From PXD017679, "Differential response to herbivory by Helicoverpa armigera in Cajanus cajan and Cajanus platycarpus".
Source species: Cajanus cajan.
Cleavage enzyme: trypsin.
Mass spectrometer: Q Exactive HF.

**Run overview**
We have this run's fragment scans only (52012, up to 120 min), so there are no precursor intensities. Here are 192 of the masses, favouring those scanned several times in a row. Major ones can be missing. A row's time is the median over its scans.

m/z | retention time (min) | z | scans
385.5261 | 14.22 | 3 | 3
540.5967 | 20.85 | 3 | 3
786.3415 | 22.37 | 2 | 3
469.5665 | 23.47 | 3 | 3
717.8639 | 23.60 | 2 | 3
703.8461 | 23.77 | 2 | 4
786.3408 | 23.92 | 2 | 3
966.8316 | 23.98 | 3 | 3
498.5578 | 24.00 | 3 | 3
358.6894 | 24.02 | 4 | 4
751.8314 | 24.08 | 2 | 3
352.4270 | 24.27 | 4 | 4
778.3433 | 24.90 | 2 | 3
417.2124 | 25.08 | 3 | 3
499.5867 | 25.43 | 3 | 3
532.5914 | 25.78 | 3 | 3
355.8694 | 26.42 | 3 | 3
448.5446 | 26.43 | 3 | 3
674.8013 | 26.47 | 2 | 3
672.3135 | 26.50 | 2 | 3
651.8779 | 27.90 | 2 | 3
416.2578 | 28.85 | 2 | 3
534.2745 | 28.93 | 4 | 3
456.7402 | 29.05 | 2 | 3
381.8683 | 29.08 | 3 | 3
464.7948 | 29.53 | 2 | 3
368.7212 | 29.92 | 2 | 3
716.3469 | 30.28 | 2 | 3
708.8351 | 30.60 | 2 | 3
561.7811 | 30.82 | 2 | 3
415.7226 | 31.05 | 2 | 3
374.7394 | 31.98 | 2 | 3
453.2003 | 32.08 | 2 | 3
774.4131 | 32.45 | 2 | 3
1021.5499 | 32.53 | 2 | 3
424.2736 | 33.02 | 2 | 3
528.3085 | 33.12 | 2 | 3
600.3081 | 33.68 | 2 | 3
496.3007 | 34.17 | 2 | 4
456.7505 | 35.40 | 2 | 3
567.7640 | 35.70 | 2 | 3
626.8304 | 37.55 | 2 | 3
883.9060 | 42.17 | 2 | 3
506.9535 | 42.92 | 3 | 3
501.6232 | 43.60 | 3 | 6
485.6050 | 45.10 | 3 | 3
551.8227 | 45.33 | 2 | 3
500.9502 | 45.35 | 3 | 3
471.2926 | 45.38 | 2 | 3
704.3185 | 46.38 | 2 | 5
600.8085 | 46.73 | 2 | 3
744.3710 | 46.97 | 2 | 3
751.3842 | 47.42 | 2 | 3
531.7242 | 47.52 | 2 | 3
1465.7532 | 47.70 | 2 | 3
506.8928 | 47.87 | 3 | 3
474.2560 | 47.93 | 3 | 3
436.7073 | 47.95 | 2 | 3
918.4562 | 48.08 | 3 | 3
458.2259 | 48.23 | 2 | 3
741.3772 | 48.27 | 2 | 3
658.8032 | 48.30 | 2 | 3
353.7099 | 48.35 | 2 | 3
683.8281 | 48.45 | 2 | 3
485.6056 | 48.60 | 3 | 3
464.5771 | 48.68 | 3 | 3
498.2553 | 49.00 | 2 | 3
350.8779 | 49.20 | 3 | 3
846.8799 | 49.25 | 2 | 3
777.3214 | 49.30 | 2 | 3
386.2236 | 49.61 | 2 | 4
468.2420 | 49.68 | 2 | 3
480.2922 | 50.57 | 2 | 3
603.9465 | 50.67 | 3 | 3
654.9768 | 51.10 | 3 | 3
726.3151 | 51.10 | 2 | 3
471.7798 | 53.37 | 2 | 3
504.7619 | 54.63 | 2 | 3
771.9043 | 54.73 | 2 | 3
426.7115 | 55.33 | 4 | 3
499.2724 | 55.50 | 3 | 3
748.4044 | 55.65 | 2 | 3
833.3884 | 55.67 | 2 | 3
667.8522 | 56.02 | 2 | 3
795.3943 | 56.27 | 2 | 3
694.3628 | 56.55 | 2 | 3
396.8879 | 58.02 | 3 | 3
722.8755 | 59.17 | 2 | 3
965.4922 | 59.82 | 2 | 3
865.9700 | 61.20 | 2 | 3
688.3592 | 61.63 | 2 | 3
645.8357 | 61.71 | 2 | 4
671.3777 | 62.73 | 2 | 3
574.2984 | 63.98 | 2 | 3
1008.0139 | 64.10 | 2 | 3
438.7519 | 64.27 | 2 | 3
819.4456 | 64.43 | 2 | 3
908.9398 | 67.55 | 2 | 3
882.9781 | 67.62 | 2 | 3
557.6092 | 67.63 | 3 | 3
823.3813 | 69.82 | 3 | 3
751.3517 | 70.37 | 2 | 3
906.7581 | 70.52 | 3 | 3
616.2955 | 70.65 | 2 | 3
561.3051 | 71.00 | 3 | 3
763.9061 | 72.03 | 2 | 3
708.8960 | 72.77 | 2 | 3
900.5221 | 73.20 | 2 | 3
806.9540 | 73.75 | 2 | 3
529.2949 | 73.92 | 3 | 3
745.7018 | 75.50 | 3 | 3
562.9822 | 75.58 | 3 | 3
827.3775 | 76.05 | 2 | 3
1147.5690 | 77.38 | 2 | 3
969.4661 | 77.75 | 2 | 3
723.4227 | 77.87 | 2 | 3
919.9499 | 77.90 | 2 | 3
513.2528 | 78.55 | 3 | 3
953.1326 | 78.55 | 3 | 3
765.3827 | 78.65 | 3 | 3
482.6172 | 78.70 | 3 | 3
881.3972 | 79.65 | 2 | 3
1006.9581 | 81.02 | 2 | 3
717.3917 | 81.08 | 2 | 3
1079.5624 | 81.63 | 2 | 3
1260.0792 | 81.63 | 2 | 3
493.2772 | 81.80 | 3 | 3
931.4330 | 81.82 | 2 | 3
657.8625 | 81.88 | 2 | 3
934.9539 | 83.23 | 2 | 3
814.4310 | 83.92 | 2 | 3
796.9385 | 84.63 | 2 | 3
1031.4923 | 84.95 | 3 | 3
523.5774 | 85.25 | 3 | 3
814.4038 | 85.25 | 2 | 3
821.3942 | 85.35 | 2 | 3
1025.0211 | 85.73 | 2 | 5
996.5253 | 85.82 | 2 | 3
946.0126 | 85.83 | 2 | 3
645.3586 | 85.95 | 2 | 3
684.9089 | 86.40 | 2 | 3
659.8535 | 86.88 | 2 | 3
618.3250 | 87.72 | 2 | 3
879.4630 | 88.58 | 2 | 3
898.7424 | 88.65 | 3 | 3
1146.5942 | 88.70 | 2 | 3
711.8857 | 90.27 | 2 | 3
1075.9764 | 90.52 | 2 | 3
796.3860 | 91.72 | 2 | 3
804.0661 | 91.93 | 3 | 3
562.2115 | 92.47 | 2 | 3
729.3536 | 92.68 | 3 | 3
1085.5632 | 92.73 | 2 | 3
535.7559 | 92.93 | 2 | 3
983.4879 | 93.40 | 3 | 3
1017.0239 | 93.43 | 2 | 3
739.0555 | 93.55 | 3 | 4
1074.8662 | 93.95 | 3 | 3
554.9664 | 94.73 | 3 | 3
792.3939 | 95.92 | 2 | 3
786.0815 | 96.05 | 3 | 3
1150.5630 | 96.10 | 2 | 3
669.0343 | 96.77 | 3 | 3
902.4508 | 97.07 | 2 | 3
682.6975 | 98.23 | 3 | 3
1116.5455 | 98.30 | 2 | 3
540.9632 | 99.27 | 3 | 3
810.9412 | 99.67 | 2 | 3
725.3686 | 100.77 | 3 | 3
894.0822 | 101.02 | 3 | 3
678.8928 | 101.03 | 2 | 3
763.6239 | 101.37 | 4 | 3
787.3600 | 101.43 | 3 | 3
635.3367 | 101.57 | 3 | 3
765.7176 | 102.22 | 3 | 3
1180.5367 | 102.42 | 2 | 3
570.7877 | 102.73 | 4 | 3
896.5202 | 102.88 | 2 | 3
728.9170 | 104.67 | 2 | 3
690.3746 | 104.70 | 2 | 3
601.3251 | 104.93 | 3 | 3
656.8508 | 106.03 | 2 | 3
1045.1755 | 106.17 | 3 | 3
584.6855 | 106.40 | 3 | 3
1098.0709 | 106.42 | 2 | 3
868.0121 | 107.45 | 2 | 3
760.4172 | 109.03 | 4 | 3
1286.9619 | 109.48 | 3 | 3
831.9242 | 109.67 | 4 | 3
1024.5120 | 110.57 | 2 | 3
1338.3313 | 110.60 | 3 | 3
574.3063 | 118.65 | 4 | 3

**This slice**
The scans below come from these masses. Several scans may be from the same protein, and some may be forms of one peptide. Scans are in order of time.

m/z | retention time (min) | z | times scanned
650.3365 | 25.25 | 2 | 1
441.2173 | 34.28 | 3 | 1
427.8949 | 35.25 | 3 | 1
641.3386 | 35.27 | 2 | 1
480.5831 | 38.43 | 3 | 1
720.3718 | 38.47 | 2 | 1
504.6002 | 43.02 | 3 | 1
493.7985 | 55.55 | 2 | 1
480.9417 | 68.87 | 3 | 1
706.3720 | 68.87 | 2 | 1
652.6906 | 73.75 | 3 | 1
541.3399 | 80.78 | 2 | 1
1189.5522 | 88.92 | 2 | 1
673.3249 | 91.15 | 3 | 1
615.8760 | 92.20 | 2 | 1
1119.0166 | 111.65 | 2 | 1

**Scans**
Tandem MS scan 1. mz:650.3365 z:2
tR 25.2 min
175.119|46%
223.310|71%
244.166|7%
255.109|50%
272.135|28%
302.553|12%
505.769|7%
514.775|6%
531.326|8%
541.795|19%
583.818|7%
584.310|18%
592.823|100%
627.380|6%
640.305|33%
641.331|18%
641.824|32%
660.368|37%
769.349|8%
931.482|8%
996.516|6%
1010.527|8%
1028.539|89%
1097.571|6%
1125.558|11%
Suggested sequence: DRPGVDEVKER, confident
What each peak is: {"175.12": "y1", "531.33": "y4", "660.37": "y5", "931.48": "y8", "1028.54": "y9", "514.78": "y9(2+)", "592.82": "y10(2+)", "272.14": "b2", "640.31": "b6", "769.35": "b7", "996.52": "b9", "1125.56": "b10", "1010.53": "y9-H2O", "505.77": "y9-H2O(2+)", "583.82": "y10-H2O(2+)", "584.31": "y10-NH3(2+)", "255.11": "b2-NH3", "641.33": "p-H2O(2+)", "641.82": "p-NH3(2+)"}

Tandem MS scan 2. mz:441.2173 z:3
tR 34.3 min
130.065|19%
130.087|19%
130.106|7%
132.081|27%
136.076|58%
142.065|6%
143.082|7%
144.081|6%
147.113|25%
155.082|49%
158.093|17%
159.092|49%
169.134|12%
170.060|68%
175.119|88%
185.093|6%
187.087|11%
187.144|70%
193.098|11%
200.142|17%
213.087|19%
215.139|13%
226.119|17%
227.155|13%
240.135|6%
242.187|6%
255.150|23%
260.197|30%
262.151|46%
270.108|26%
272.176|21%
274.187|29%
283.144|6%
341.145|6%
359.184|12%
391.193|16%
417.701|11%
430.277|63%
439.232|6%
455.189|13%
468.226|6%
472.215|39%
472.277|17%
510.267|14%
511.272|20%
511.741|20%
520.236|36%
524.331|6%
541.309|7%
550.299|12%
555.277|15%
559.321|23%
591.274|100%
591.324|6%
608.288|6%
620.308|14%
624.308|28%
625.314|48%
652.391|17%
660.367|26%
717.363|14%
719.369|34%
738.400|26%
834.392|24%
Suggested sequence: WLSTDKAEESR, confident
What each peak is: {"175.12": "y1", "262.15": "y2", "391.19": "y3", "520.24": "y4", "591.27": "y5", "719.37": "y6", "834.39": "y7", "417.70": "y7(2+)", "468.23": "y8(2+)", "511.74": "y9(2+)", "158.09": "y1-NH3", "272.18": "a2", "159.09": "imm W"}

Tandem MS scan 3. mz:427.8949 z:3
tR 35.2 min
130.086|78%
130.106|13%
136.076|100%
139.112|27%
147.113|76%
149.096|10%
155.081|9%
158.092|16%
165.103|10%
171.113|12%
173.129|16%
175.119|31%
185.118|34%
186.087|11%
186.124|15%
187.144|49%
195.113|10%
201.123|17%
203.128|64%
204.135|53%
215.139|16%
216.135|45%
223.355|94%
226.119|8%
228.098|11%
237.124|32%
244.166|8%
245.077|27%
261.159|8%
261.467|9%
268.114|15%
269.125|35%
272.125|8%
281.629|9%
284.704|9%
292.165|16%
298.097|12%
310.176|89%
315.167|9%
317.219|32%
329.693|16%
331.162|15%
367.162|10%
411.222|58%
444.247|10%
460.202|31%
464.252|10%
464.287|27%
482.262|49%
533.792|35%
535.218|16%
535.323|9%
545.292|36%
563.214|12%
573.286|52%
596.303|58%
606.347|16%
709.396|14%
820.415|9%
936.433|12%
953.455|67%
Suggested sequence: LSKDEINATYK, confident
What each peak is: {"147.11": "y1", "310.18": "y2", "411.22": "y3", "482.26": "y4", "596.30": "y5", "709.40": "y6", "953.46": "y8", "201.12": "b2", "444.25": "b4", "573.29": "b5", "130.09": "y1-NH3", "292.17": "y2-H2O", "464.25": "y4-H2O", "820.42": "y7-H2O", "936.43": "y8-NH3", "173.13": "a2", "545.29": "a5", "158.09": "internal-NA-CO", "186.09": "internal-NA", "216.14": "internal-SK", "245.08": "internal-DE", "331.16": "internal-SKD", "460.20": "internal-SKDE", "136.08": "imm Y"}

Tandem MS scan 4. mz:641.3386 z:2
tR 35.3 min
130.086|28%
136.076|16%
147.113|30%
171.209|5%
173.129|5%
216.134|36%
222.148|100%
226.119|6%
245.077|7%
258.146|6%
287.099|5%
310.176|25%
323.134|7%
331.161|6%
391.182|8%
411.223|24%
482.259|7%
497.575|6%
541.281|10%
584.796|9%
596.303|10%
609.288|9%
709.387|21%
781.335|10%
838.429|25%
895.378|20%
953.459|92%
The same neutral mass as scan 3, in a different charge state and at about the same time. Recurring here: scan 3's y1, y2, y3, y4, y5, y6 and y8.
Suggested sequence: LSKDEINATYK, confident
What each peak is: {"147.11": "y1", "310.18": "y2", "411.22": "y3", "482.26": "y4", "596.30": "y5", "709.39": "y6", "838.43": "y7", "953.46": "y8", "541.28": "y9(2+)", "584.80": "y10(2+)", "130.09": "y1-NH3", "173.13": "a2", "216.13": "internal-SK", "245.08": "internal-DE", "331.16": "internal-SKD", "136.08": "imm Y"}
Likely also present: GDNVNGDAFDEK/2 at m/z 640.77, with b3 287.10, y3 391.18, y5 609.29, y7 781.34, y8 895.38

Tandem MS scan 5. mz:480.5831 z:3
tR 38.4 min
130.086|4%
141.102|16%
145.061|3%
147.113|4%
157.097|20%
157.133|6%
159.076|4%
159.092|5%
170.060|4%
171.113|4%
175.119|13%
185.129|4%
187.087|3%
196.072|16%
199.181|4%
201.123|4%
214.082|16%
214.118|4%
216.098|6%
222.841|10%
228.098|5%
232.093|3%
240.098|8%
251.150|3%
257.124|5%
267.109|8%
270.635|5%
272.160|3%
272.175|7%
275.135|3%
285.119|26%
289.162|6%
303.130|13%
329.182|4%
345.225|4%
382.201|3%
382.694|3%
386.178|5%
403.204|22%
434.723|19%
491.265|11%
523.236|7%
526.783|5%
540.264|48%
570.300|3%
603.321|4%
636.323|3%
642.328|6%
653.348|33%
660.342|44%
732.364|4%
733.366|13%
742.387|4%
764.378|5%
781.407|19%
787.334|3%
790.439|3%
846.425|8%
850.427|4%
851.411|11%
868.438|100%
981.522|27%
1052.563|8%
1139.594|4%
Suggested sequence: GVGSSAISQLHNNR, confident
What each peak is: {"175.12": "y1", "289.16": "y2", "403.20": "y3", "540.26": "y4", "270.64": "y4(2+)", "653.35": "y5", "781.41": "y6", "868.44": "y7", "434.72": "y7(2+)", "981.52": "y8", "491.27": "y8(2+)", "1052.56": "y9", "526.78": "y9(2+)", "1139.59": "y10", "570.30": "y10(2+)", "642.33": "y12(2+)", "157.10": "b2", "214.12": "b3", "386.18": "y3-NH3", "523.24": "y4-NH3", "636.32": "y5-NH3", "764.38": "y6-NH3", "382.69": "y6-NH3(2+)", "850.43": "y7-H2O", "851.41": "y7-NH3", "145.06": "internal-GS", "157.13": "internal-AI-CO", "159.08": "internal-SA", "185.13": "internal-AI", "201.12": "internal-IS", "214.08": "internal-GSS-H2O", "216.10": "internal-SQ", "232.09": "internal-GSS", "251.15": "internal-LH", "272.16": "internal-SAI", "303.13": "internal-GSSA", "329.18": "internal-ISQ"}

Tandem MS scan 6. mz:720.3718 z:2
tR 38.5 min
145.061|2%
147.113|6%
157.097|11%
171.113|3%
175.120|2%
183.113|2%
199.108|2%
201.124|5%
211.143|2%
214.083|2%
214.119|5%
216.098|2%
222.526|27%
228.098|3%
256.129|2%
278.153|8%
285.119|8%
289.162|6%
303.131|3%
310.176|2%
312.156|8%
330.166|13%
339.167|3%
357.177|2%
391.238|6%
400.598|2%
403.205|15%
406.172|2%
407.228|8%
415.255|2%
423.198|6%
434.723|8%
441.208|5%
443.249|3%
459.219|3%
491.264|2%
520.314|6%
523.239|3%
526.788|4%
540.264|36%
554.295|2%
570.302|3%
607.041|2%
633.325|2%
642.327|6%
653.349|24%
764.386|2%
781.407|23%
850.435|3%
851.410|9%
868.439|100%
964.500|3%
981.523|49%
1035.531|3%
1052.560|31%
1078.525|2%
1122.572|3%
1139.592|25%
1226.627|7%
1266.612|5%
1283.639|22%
Same neutral mass as scan 5, at another charge and at about the same time. Recurring here: that scan's y7(2+), y8, y8(2+), y9, y9(2+), y10, y10(2+) and y12(2+).
Suggested sequence: GVGSSAISQLHNNR, confident
What each peak is: {"175.12": "y1", "289.16": "y2", "403.21": "y3", "540.26": "y4", "653.35": "y5", "781.41": "y6", "868.44": "y7", "434.72": "y7(2+)", "981.52": "y8", "491.26": "y8(2+)", "1052.56": "y9", "526.79": "y9(2+)", "1139.59": "y10", "570.30": "y10(2+)", "1226.63": "y11", "1283.64": "y12", "642.33": "y12(2+)", "157.10": "b2", "214.12": "b3", "459.22": "b6", "523.24": "y4-NH3", "764.39": "y6-NH3", "850.44": "y7-H2O", "851.41": "y7-NH3", "964.50": "y8-NH3", "1035.53": "y9-NH3", "1122.57": "y10-NH3", "1266.61": "y12-NH3", "441.21": "b6-H2O", "554.30": "b7-H2O", "145.06": "internal-GS", "183.11": "internal-IS-H2O", "201.12": "internal-IS", "216.10": "internal-SQ", "303.13": "internal-GSSA"}

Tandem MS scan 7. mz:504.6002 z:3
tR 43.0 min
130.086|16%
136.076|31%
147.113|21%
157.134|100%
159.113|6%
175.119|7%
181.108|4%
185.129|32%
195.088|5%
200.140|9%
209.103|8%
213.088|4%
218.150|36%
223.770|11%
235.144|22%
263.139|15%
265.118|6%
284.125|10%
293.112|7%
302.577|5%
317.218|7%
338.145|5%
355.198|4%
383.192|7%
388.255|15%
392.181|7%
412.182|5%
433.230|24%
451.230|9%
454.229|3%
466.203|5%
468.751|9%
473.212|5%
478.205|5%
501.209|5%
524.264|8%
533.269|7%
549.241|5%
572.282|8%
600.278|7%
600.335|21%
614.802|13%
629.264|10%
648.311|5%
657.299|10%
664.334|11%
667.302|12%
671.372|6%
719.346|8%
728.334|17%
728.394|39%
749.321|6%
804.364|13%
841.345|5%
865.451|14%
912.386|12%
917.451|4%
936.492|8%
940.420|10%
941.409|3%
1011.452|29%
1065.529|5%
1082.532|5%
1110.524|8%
Suggested sequence: AIVYEAHGAPDAVAK, confident
What each peak is: {"147.11": "y1", "218.15": "y2", "317.22": "y3", "159.11": "y3(2+)", "388.26": "y4", "600.34": "y6", "671.37": "y7", "728.39": "y8", "865.45": "y9", "433.23": "y9(2+)", "936.49": "y10", "468.75": "y10(2+)", "1065.53": "y11", "533.27": "y11(2+)", "614.80": "y12(2+)", "664.33": "y13(2+)", "185.13": "b2", "130.09": "y1-NH3", "200.14": "y2-H2O", "524.26": "y11-H2O(2+)", "157.13": "a2", "181.11": "internal-AH-CO", "195.09": "internal-HG", "209.10": "internal-AH", "213.09": "internal-PD", "235.14": "internal-VY-CO", "263.14": "internal-VY", "265.12": "internal-YE-CO", "284.13": "internal-APD", "293.11": "internal-YE", "338.15": "internal-EAH", "383.19": "internal-PDAV", "392.18": "internal-VYE", "454.23": "internal-PDAVA", "501.21": "internal-YEAH", "136.08": "imm Y"}
Likely also present: APQAAGTIHTDFER/3 at m/z 505.25, with y1 175.12, y3 451.23, y5 667.30, y6 804.36, y7 917.45

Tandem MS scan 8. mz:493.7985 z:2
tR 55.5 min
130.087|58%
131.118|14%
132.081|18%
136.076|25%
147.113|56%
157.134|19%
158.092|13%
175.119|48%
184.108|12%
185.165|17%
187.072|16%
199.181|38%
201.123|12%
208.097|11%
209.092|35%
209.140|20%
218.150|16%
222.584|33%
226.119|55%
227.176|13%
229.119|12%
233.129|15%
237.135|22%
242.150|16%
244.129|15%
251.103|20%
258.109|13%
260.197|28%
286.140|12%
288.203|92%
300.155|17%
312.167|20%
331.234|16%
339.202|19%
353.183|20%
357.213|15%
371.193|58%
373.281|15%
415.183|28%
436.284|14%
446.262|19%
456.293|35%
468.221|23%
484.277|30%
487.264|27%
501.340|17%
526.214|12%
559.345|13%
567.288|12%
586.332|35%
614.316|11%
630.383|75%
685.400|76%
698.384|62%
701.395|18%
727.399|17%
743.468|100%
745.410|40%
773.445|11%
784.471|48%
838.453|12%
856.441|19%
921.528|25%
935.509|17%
Suggested sequence: DKLEQLLK, confident
What each peak is: {"147.11": "y1", "260.20": "y2", "373.28": "y3", "501.34": "y4", "630.38": "y5", "743.47": "y6", "436.28": "y7(2+)", "244.13": "b2", "357.21": "b3", "614.32": "b5", "727.40": "b6", "130.09": "y1-NH3", "226.12": "b2-H2O", "339.20": "b3-H2O", "353.18": "internal-LEQ-H2O", "371.19": "internal-LEQ", "484.28": "internal-LEQL"}
Likely also present: ILSSGVHVVVGTPGR/3 at m/z 493.29, with y1 175.12, b2 227.18, y5 487.26, y6 586.33, y7 685.40, y8 784.47, y9 921.53

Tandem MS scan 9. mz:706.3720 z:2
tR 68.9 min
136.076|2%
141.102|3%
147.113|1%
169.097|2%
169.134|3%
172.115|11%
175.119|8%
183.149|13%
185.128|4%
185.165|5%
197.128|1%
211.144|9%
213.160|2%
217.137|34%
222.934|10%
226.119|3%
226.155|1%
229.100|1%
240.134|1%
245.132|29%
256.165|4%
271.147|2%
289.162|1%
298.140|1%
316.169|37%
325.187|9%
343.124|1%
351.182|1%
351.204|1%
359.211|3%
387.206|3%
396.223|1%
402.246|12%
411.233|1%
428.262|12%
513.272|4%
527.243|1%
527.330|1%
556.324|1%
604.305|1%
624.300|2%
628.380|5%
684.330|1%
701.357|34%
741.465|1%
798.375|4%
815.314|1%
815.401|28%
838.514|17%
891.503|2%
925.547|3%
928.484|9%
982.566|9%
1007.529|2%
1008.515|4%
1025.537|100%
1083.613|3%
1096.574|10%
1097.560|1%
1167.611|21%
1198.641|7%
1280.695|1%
Suggested sequence: MLAAPINPSDINR, confident
What each peak is: {"175.12": "y1", "289.16": "y2", "402.25": "y3", "604.31": "y5", "701.36": "y6", "351.18": "y6(2+)", "815.40": "y7", "928.48": "y8", "1025.54": "y9", "513.27": "y9(2+)", "1096.57": "y10", "1167.61": "y11", "1280.70": "y12", "245.13": "b2", "316.17": "b3", "387.21": "b4", "684.33": "y6-NH3", "798.38": "y7-NH3", "1007.53": "y9-H2O", "1008.52": "y9-NH3", "217.14": "a2", "359.21": "a4", "141.10": "internal-AP-CO", "169.10": "internal-AP", "183.15": "internal-PI-CO", "185.13": "internal-LA", "211.14": "internal-PI", "240.13": "internal-AAP", "256.17": "internal-LAA", "325.19": "internal-PIN", "396.22": "internal-APIN", "527.24": "internal-PSDIN", "624.30": "internal-PINPSD"}

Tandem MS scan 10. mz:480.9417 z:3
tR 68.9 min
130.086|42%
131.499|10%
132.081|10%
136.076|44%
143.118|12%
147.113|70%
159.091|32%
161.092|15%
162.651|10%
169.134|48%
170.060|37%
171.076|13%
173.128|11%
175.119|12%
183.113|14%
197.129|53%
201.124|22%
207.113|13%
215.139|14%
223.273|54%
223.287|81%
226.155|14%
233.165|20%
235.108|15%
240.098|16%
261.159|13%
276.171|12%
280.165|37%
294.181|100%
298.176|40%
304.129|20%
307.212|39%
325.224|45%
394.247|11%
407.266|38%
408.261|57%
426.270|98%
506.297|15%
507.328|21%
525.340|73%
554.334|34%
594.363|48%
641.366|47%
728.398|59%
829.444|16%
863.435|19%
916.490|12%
Suggested sequence: KPVTVSTSSFIFK, confident
What each peak is: {"147.11": "y1", "294.18": "y2", "407.27": "y3", "554.33": "y4", "641.37": "y5", "728.40": "y6", "829.44": "y7", "226.16": "b2", "325.22": "b3", "426.27": "b4", "525.34": "b5", "130.09": "y1-NH3", "276.17": "y2-H2O", "307.21": "b3-H2O", "408.26": "b4-H2O", "507.33": "b5-H2O", "594.36": "b6-H2O", "298.18": "b6-NH3(2+)", "169.13": "internal-PV-CO", "173.13": "internal-VT-CO", "183.11": "internal-VT-H2O", "197.13": "internal-PV", "201.12": "internal-VT", "207.11": "internal-SF-CO", "233.17": "internal-FI-CO", "235.11": "internal-SF", "261.16": "internal-FI"}

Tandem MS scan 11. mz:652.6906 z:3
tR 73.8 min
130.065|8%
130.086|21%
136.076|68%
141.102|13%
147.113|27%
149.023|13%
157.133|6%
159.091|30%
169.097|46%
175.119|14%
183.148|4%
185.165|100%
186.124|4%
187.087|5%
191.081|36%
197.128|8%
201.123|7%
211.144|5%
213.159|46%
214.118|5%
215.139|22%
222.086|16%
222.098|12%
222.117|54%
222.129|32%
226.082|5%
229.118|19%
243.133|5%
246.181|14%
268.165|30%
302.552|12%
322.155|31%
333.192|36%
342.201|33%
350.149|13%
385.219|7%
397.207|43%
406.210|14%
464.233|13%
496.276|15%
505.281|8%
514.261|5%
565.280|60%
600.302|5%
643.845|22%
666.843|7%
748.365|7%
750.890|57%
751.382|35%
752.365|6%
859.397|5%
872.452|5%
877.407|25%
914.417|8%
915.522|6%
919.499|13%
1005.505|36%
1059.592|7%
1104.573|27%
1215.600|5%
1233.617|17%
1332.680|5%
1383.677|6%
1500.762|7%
Suggested sequence: LVEIPAVEVKENEVC[+57.0215]VK isolated at M+1, confident
What each peak is: {"147.11": "y1", "246.18": "y2", "406.21": "y3", "505.28": "y4", "748.37": "y6", "877.41": "y7", "1005.51": "y8", "1104.57": "y9", "1233.62": "y10", "1332.68": "y11", "666.84": "y11(2+)", "1500.76": "y13", "750.89": "y13(2+)", "213.16": "b2", "342.20": "b3", "130.09": "y1-NH3", "859.40": "y7-H2O", "1215.60": "y10-H2O", "185.17": "a2", "268.17": "internal-PAV", "397.21": "internal-PAVE", "496.28": "internal-PAVEV"}

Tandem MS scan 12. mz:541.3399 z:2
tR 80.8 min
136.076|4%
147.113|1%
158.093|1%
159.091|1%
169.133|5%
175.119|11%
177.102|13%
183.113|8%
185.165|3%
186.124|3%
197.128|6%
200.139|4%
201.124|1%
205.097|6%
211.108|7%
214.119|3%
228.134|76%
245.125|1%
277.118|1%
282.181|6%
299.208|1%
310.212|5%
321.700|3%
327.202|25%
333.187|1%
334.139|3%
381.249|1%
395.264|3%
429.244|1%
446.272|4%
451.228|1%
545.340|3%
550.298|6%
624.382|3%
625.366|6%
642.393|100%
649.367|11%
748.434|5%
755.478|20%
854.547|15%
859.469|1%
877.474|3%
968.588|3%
Suggested sequence: LNVIPVLASR, confident
What each peak is: {"175.12": "y1", "333.19": "y3", "446.27": "y4", "545.34": "y5", "642.39": "y6", "321.70": "y6(2+)", "755.48": "y7", "854.55": "y8", "968.59": "y9", "228.13": "b2", "327.20": "b3", "158.09": "y1-NH3", "245.13": "y2-NH3", "429.24": "y4-NH3", "624.38": "y6-H2O", "625.37": "y6-NH3", "211.11": "b2-NH3", "200.14": "a2", "299.21": "a3", "169.13": "internal-PV-CO", "186.12": "internal-NV-CO", "197.13": "internal-PV", "214.12": "internal-NV", "310.21": "internal-VIP", "381.25": "internal-PVLA"}

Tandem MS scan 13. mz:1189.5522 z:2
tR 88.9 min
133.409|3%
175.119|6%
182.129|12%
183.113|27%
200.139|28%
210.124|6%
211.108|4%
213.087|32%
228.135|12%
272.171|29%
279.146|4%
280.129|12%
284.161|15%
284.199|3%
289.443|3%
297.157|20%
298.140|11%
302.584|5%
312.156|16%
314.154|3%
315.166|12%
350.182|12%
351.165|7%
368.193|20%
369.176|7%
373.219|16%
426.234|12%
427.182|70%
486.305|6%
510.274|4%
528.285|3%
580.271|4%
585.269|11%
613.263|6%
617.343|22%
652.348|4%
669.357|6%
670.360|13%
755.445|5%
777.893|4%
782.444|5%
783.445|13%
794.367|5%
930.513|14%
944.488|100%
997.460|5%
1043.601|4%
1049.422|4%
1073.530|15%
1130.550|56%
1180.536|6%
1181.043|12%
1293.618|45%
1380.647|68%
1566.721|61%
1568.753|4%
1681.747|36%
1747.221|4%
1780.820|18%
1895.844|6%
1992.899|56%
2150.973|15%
Suggested sequence: QVSAPDVDWSYGEPTEMLTPR, confident
What each peak is: {"175.12": "y1", "272.17": "y2", "373.22": "y3", "486.31": "y4", "617.34": "y5", "944.49": "y8", "1073.53": "y9", "1130.55": "y10", "1293.62": "y11", "1380.65": "y12", "1566.72": "y13", "1681.75": "y14", "1780.82": "y15", "1895.84": "y16", "1992.90": "y17", "2150.97": "y19", "228.14": "b2", "315.17": "b3", "210.12": "b2-H2O", "211.11": "b2-NH3", "297.16": "b3-H2O", "298.14": "b3-NH3", "368.19": "b4-H2O", "369.18": "b4-NH3", "580.27": "b6-H2O", "794.37": "b8-H2O", "200.14": "a2", "1181.04": "p-NH3(2+)", "213.09": "internal-PD", "312.16": "internal-PDV", "427.18": "internal-PDVD", "613.26": "internal-PDVDW"}

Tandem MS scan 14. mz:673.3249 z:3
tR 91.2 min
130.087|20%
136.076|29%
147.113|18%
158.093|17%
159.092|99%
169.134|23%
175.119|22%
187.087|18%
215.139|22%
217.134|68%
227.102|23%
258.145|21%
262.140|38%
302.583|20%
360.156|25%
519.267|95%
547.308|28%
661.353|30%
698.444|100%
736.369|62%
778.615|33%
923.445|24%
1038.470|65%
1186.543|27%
Suggested sequence: YKMELAPFDDFNTALDK, fairly confident
What each peak is: {"147.11": "y1", "262.14": "y2", "547.31": "y5", "661.35": "y6", "923.45": "y8", "1038.47": "y9", "736.37": "b6", "130.09": "y1-NH3", "360.16": "internal-PFD", "136.08": "imm Y"}

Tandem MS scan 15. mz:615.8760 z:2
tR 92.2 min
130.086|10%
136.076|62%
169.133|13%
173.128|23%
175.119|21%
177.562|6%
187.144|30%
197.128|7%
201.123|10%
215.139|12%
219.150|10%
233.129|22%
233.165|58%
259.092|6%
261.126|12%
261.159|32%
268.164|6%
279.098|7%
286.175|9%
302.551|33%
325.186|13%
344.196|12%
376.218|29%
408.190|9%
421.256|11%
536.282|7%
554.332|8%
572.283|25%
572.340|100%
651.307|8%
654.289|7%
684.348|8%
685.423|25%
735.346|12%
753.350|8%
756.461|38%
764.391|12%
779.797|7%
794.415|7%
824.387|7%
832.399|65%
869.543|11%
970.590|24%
Suggested sequence: FLTLALPVGATK, confident
What each peak is: {"376.22": "y4", "572.34": "y6", "685.42": "y7", "869.54": "y9", "970.59": "y10", "261.16": "b2", "756.46": "b7", "130.09": "y1-NH3", "554.33": "y6-H2O", "344.20": "b3-H2O", "233.17": "a2", "169.13": "internal-PV-CO", "187.14": "internal-LT-CO", "197.13": "internal-PV", "215.14": "internal-LT", "268.16": "internal-TLA-H2O", "286.18": "internal-TLA", "325.19": "internal-PVGA"}

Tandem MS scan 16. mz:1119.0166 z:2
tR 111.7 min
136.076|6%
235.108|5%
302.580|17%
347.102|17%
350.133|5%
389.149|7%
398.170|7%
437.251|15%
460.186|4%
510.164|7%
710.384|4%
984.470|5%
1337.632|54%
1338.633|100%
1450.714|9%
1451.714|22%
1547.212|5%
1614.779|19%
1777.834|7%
Suggested sequence: unknown

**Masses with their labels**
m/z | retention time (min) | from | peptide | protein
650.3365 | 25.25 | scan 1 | DRPGVDEVKER | Enoyl-[acyl-carrier-protein] reductase, mitochondrial (A0A151SV07)
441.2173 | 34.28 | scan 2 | WLSTDKAEESR | Enoyl-[acyl-carrier-protein] reductase, mitochondrial (A0A151SV07)
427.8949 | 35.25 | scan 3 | LSKDEINATYK | Sucrose-phosphate synthase (A0A151RQZ6)
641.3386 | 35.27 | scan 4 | LSKDEINATYK | Sucrose-phosphate synthase (A0A151RQZ6)
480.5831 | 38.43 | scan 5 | GVGSSAISQLHNNR | Sucrose-phosphate synthase (A0A151RQZ6)
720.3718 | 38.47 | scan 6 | GVGSSAISQLHNNR | Sucrose-phosphate synthase (A0A151RQZ6)
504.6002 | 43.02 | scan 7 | AIVYEAHGAPDAVAK | Enoyl-[acyl-carrier-protein] reductase, mitochondrial (A0A151SV07)
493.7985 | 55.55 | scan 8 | DKLEQLLK | Sucrose-phosphate synthase (A0A151RQZ6)
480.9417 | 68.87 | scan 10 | KPVTVSTSSFIFK | Enoyl-[acyl-carrier-protein] reductase, mitochondrial (A0A151SV07)
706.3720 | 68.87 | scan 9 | MLAAPINPSDINR | Enoyl-[acyl-carrier-protein] reductase, mitochondrial (A0A151SV07)
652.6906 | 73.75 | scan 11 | LVEIPAVEVKENEVC[+57.0215]VK isolated at M+1 | Enoyl-[acyl-carrier-protein] reductase, mitochondrial (A0A151SV07)
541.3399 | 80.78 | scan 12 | LNVIPVLASR | Sucrose-phosphate synthase (A0A151RQZ6)
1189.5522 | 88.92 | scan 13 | QVSAPDVDWSYGEPTEMLTPR | Sucrose-phosphate synthase (A0A151RQZ6)
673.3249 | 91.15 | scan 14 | YKMELAPFDDFNTALDK | Enoyl-[acyl-carrier-protein] reductase, mitochondrial (A0A151SV07)
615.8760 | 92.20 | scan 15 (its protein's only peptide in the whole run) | FLTLALPVGATK | Gibberellin receptor GID1L3 (A0A151SF79) (rests on one peptide)
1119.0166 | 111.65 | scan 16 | unassigned | -

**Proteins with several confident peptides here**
- Scans 1, 2, 7, 9, 10, 11 and 14: 7 peptides of Enoyl-[acyl-carrier-protein] reductase, mitochondrial (KK1_014023, A0A151SV07). These scans cover residues 44-88, 216-226, 290-302, 314-324 and 341-357 of its 372 residues.
- Scans 3, 4, 5, 6, 8, 12 and 13: 5 peptides of Sucrose-phosphate synthase (KK1_033491, A0A151RQZ6). These scans cover residues 220-240, 343-350, 354-364, 931-940 and 985-998 of its 1037 residues.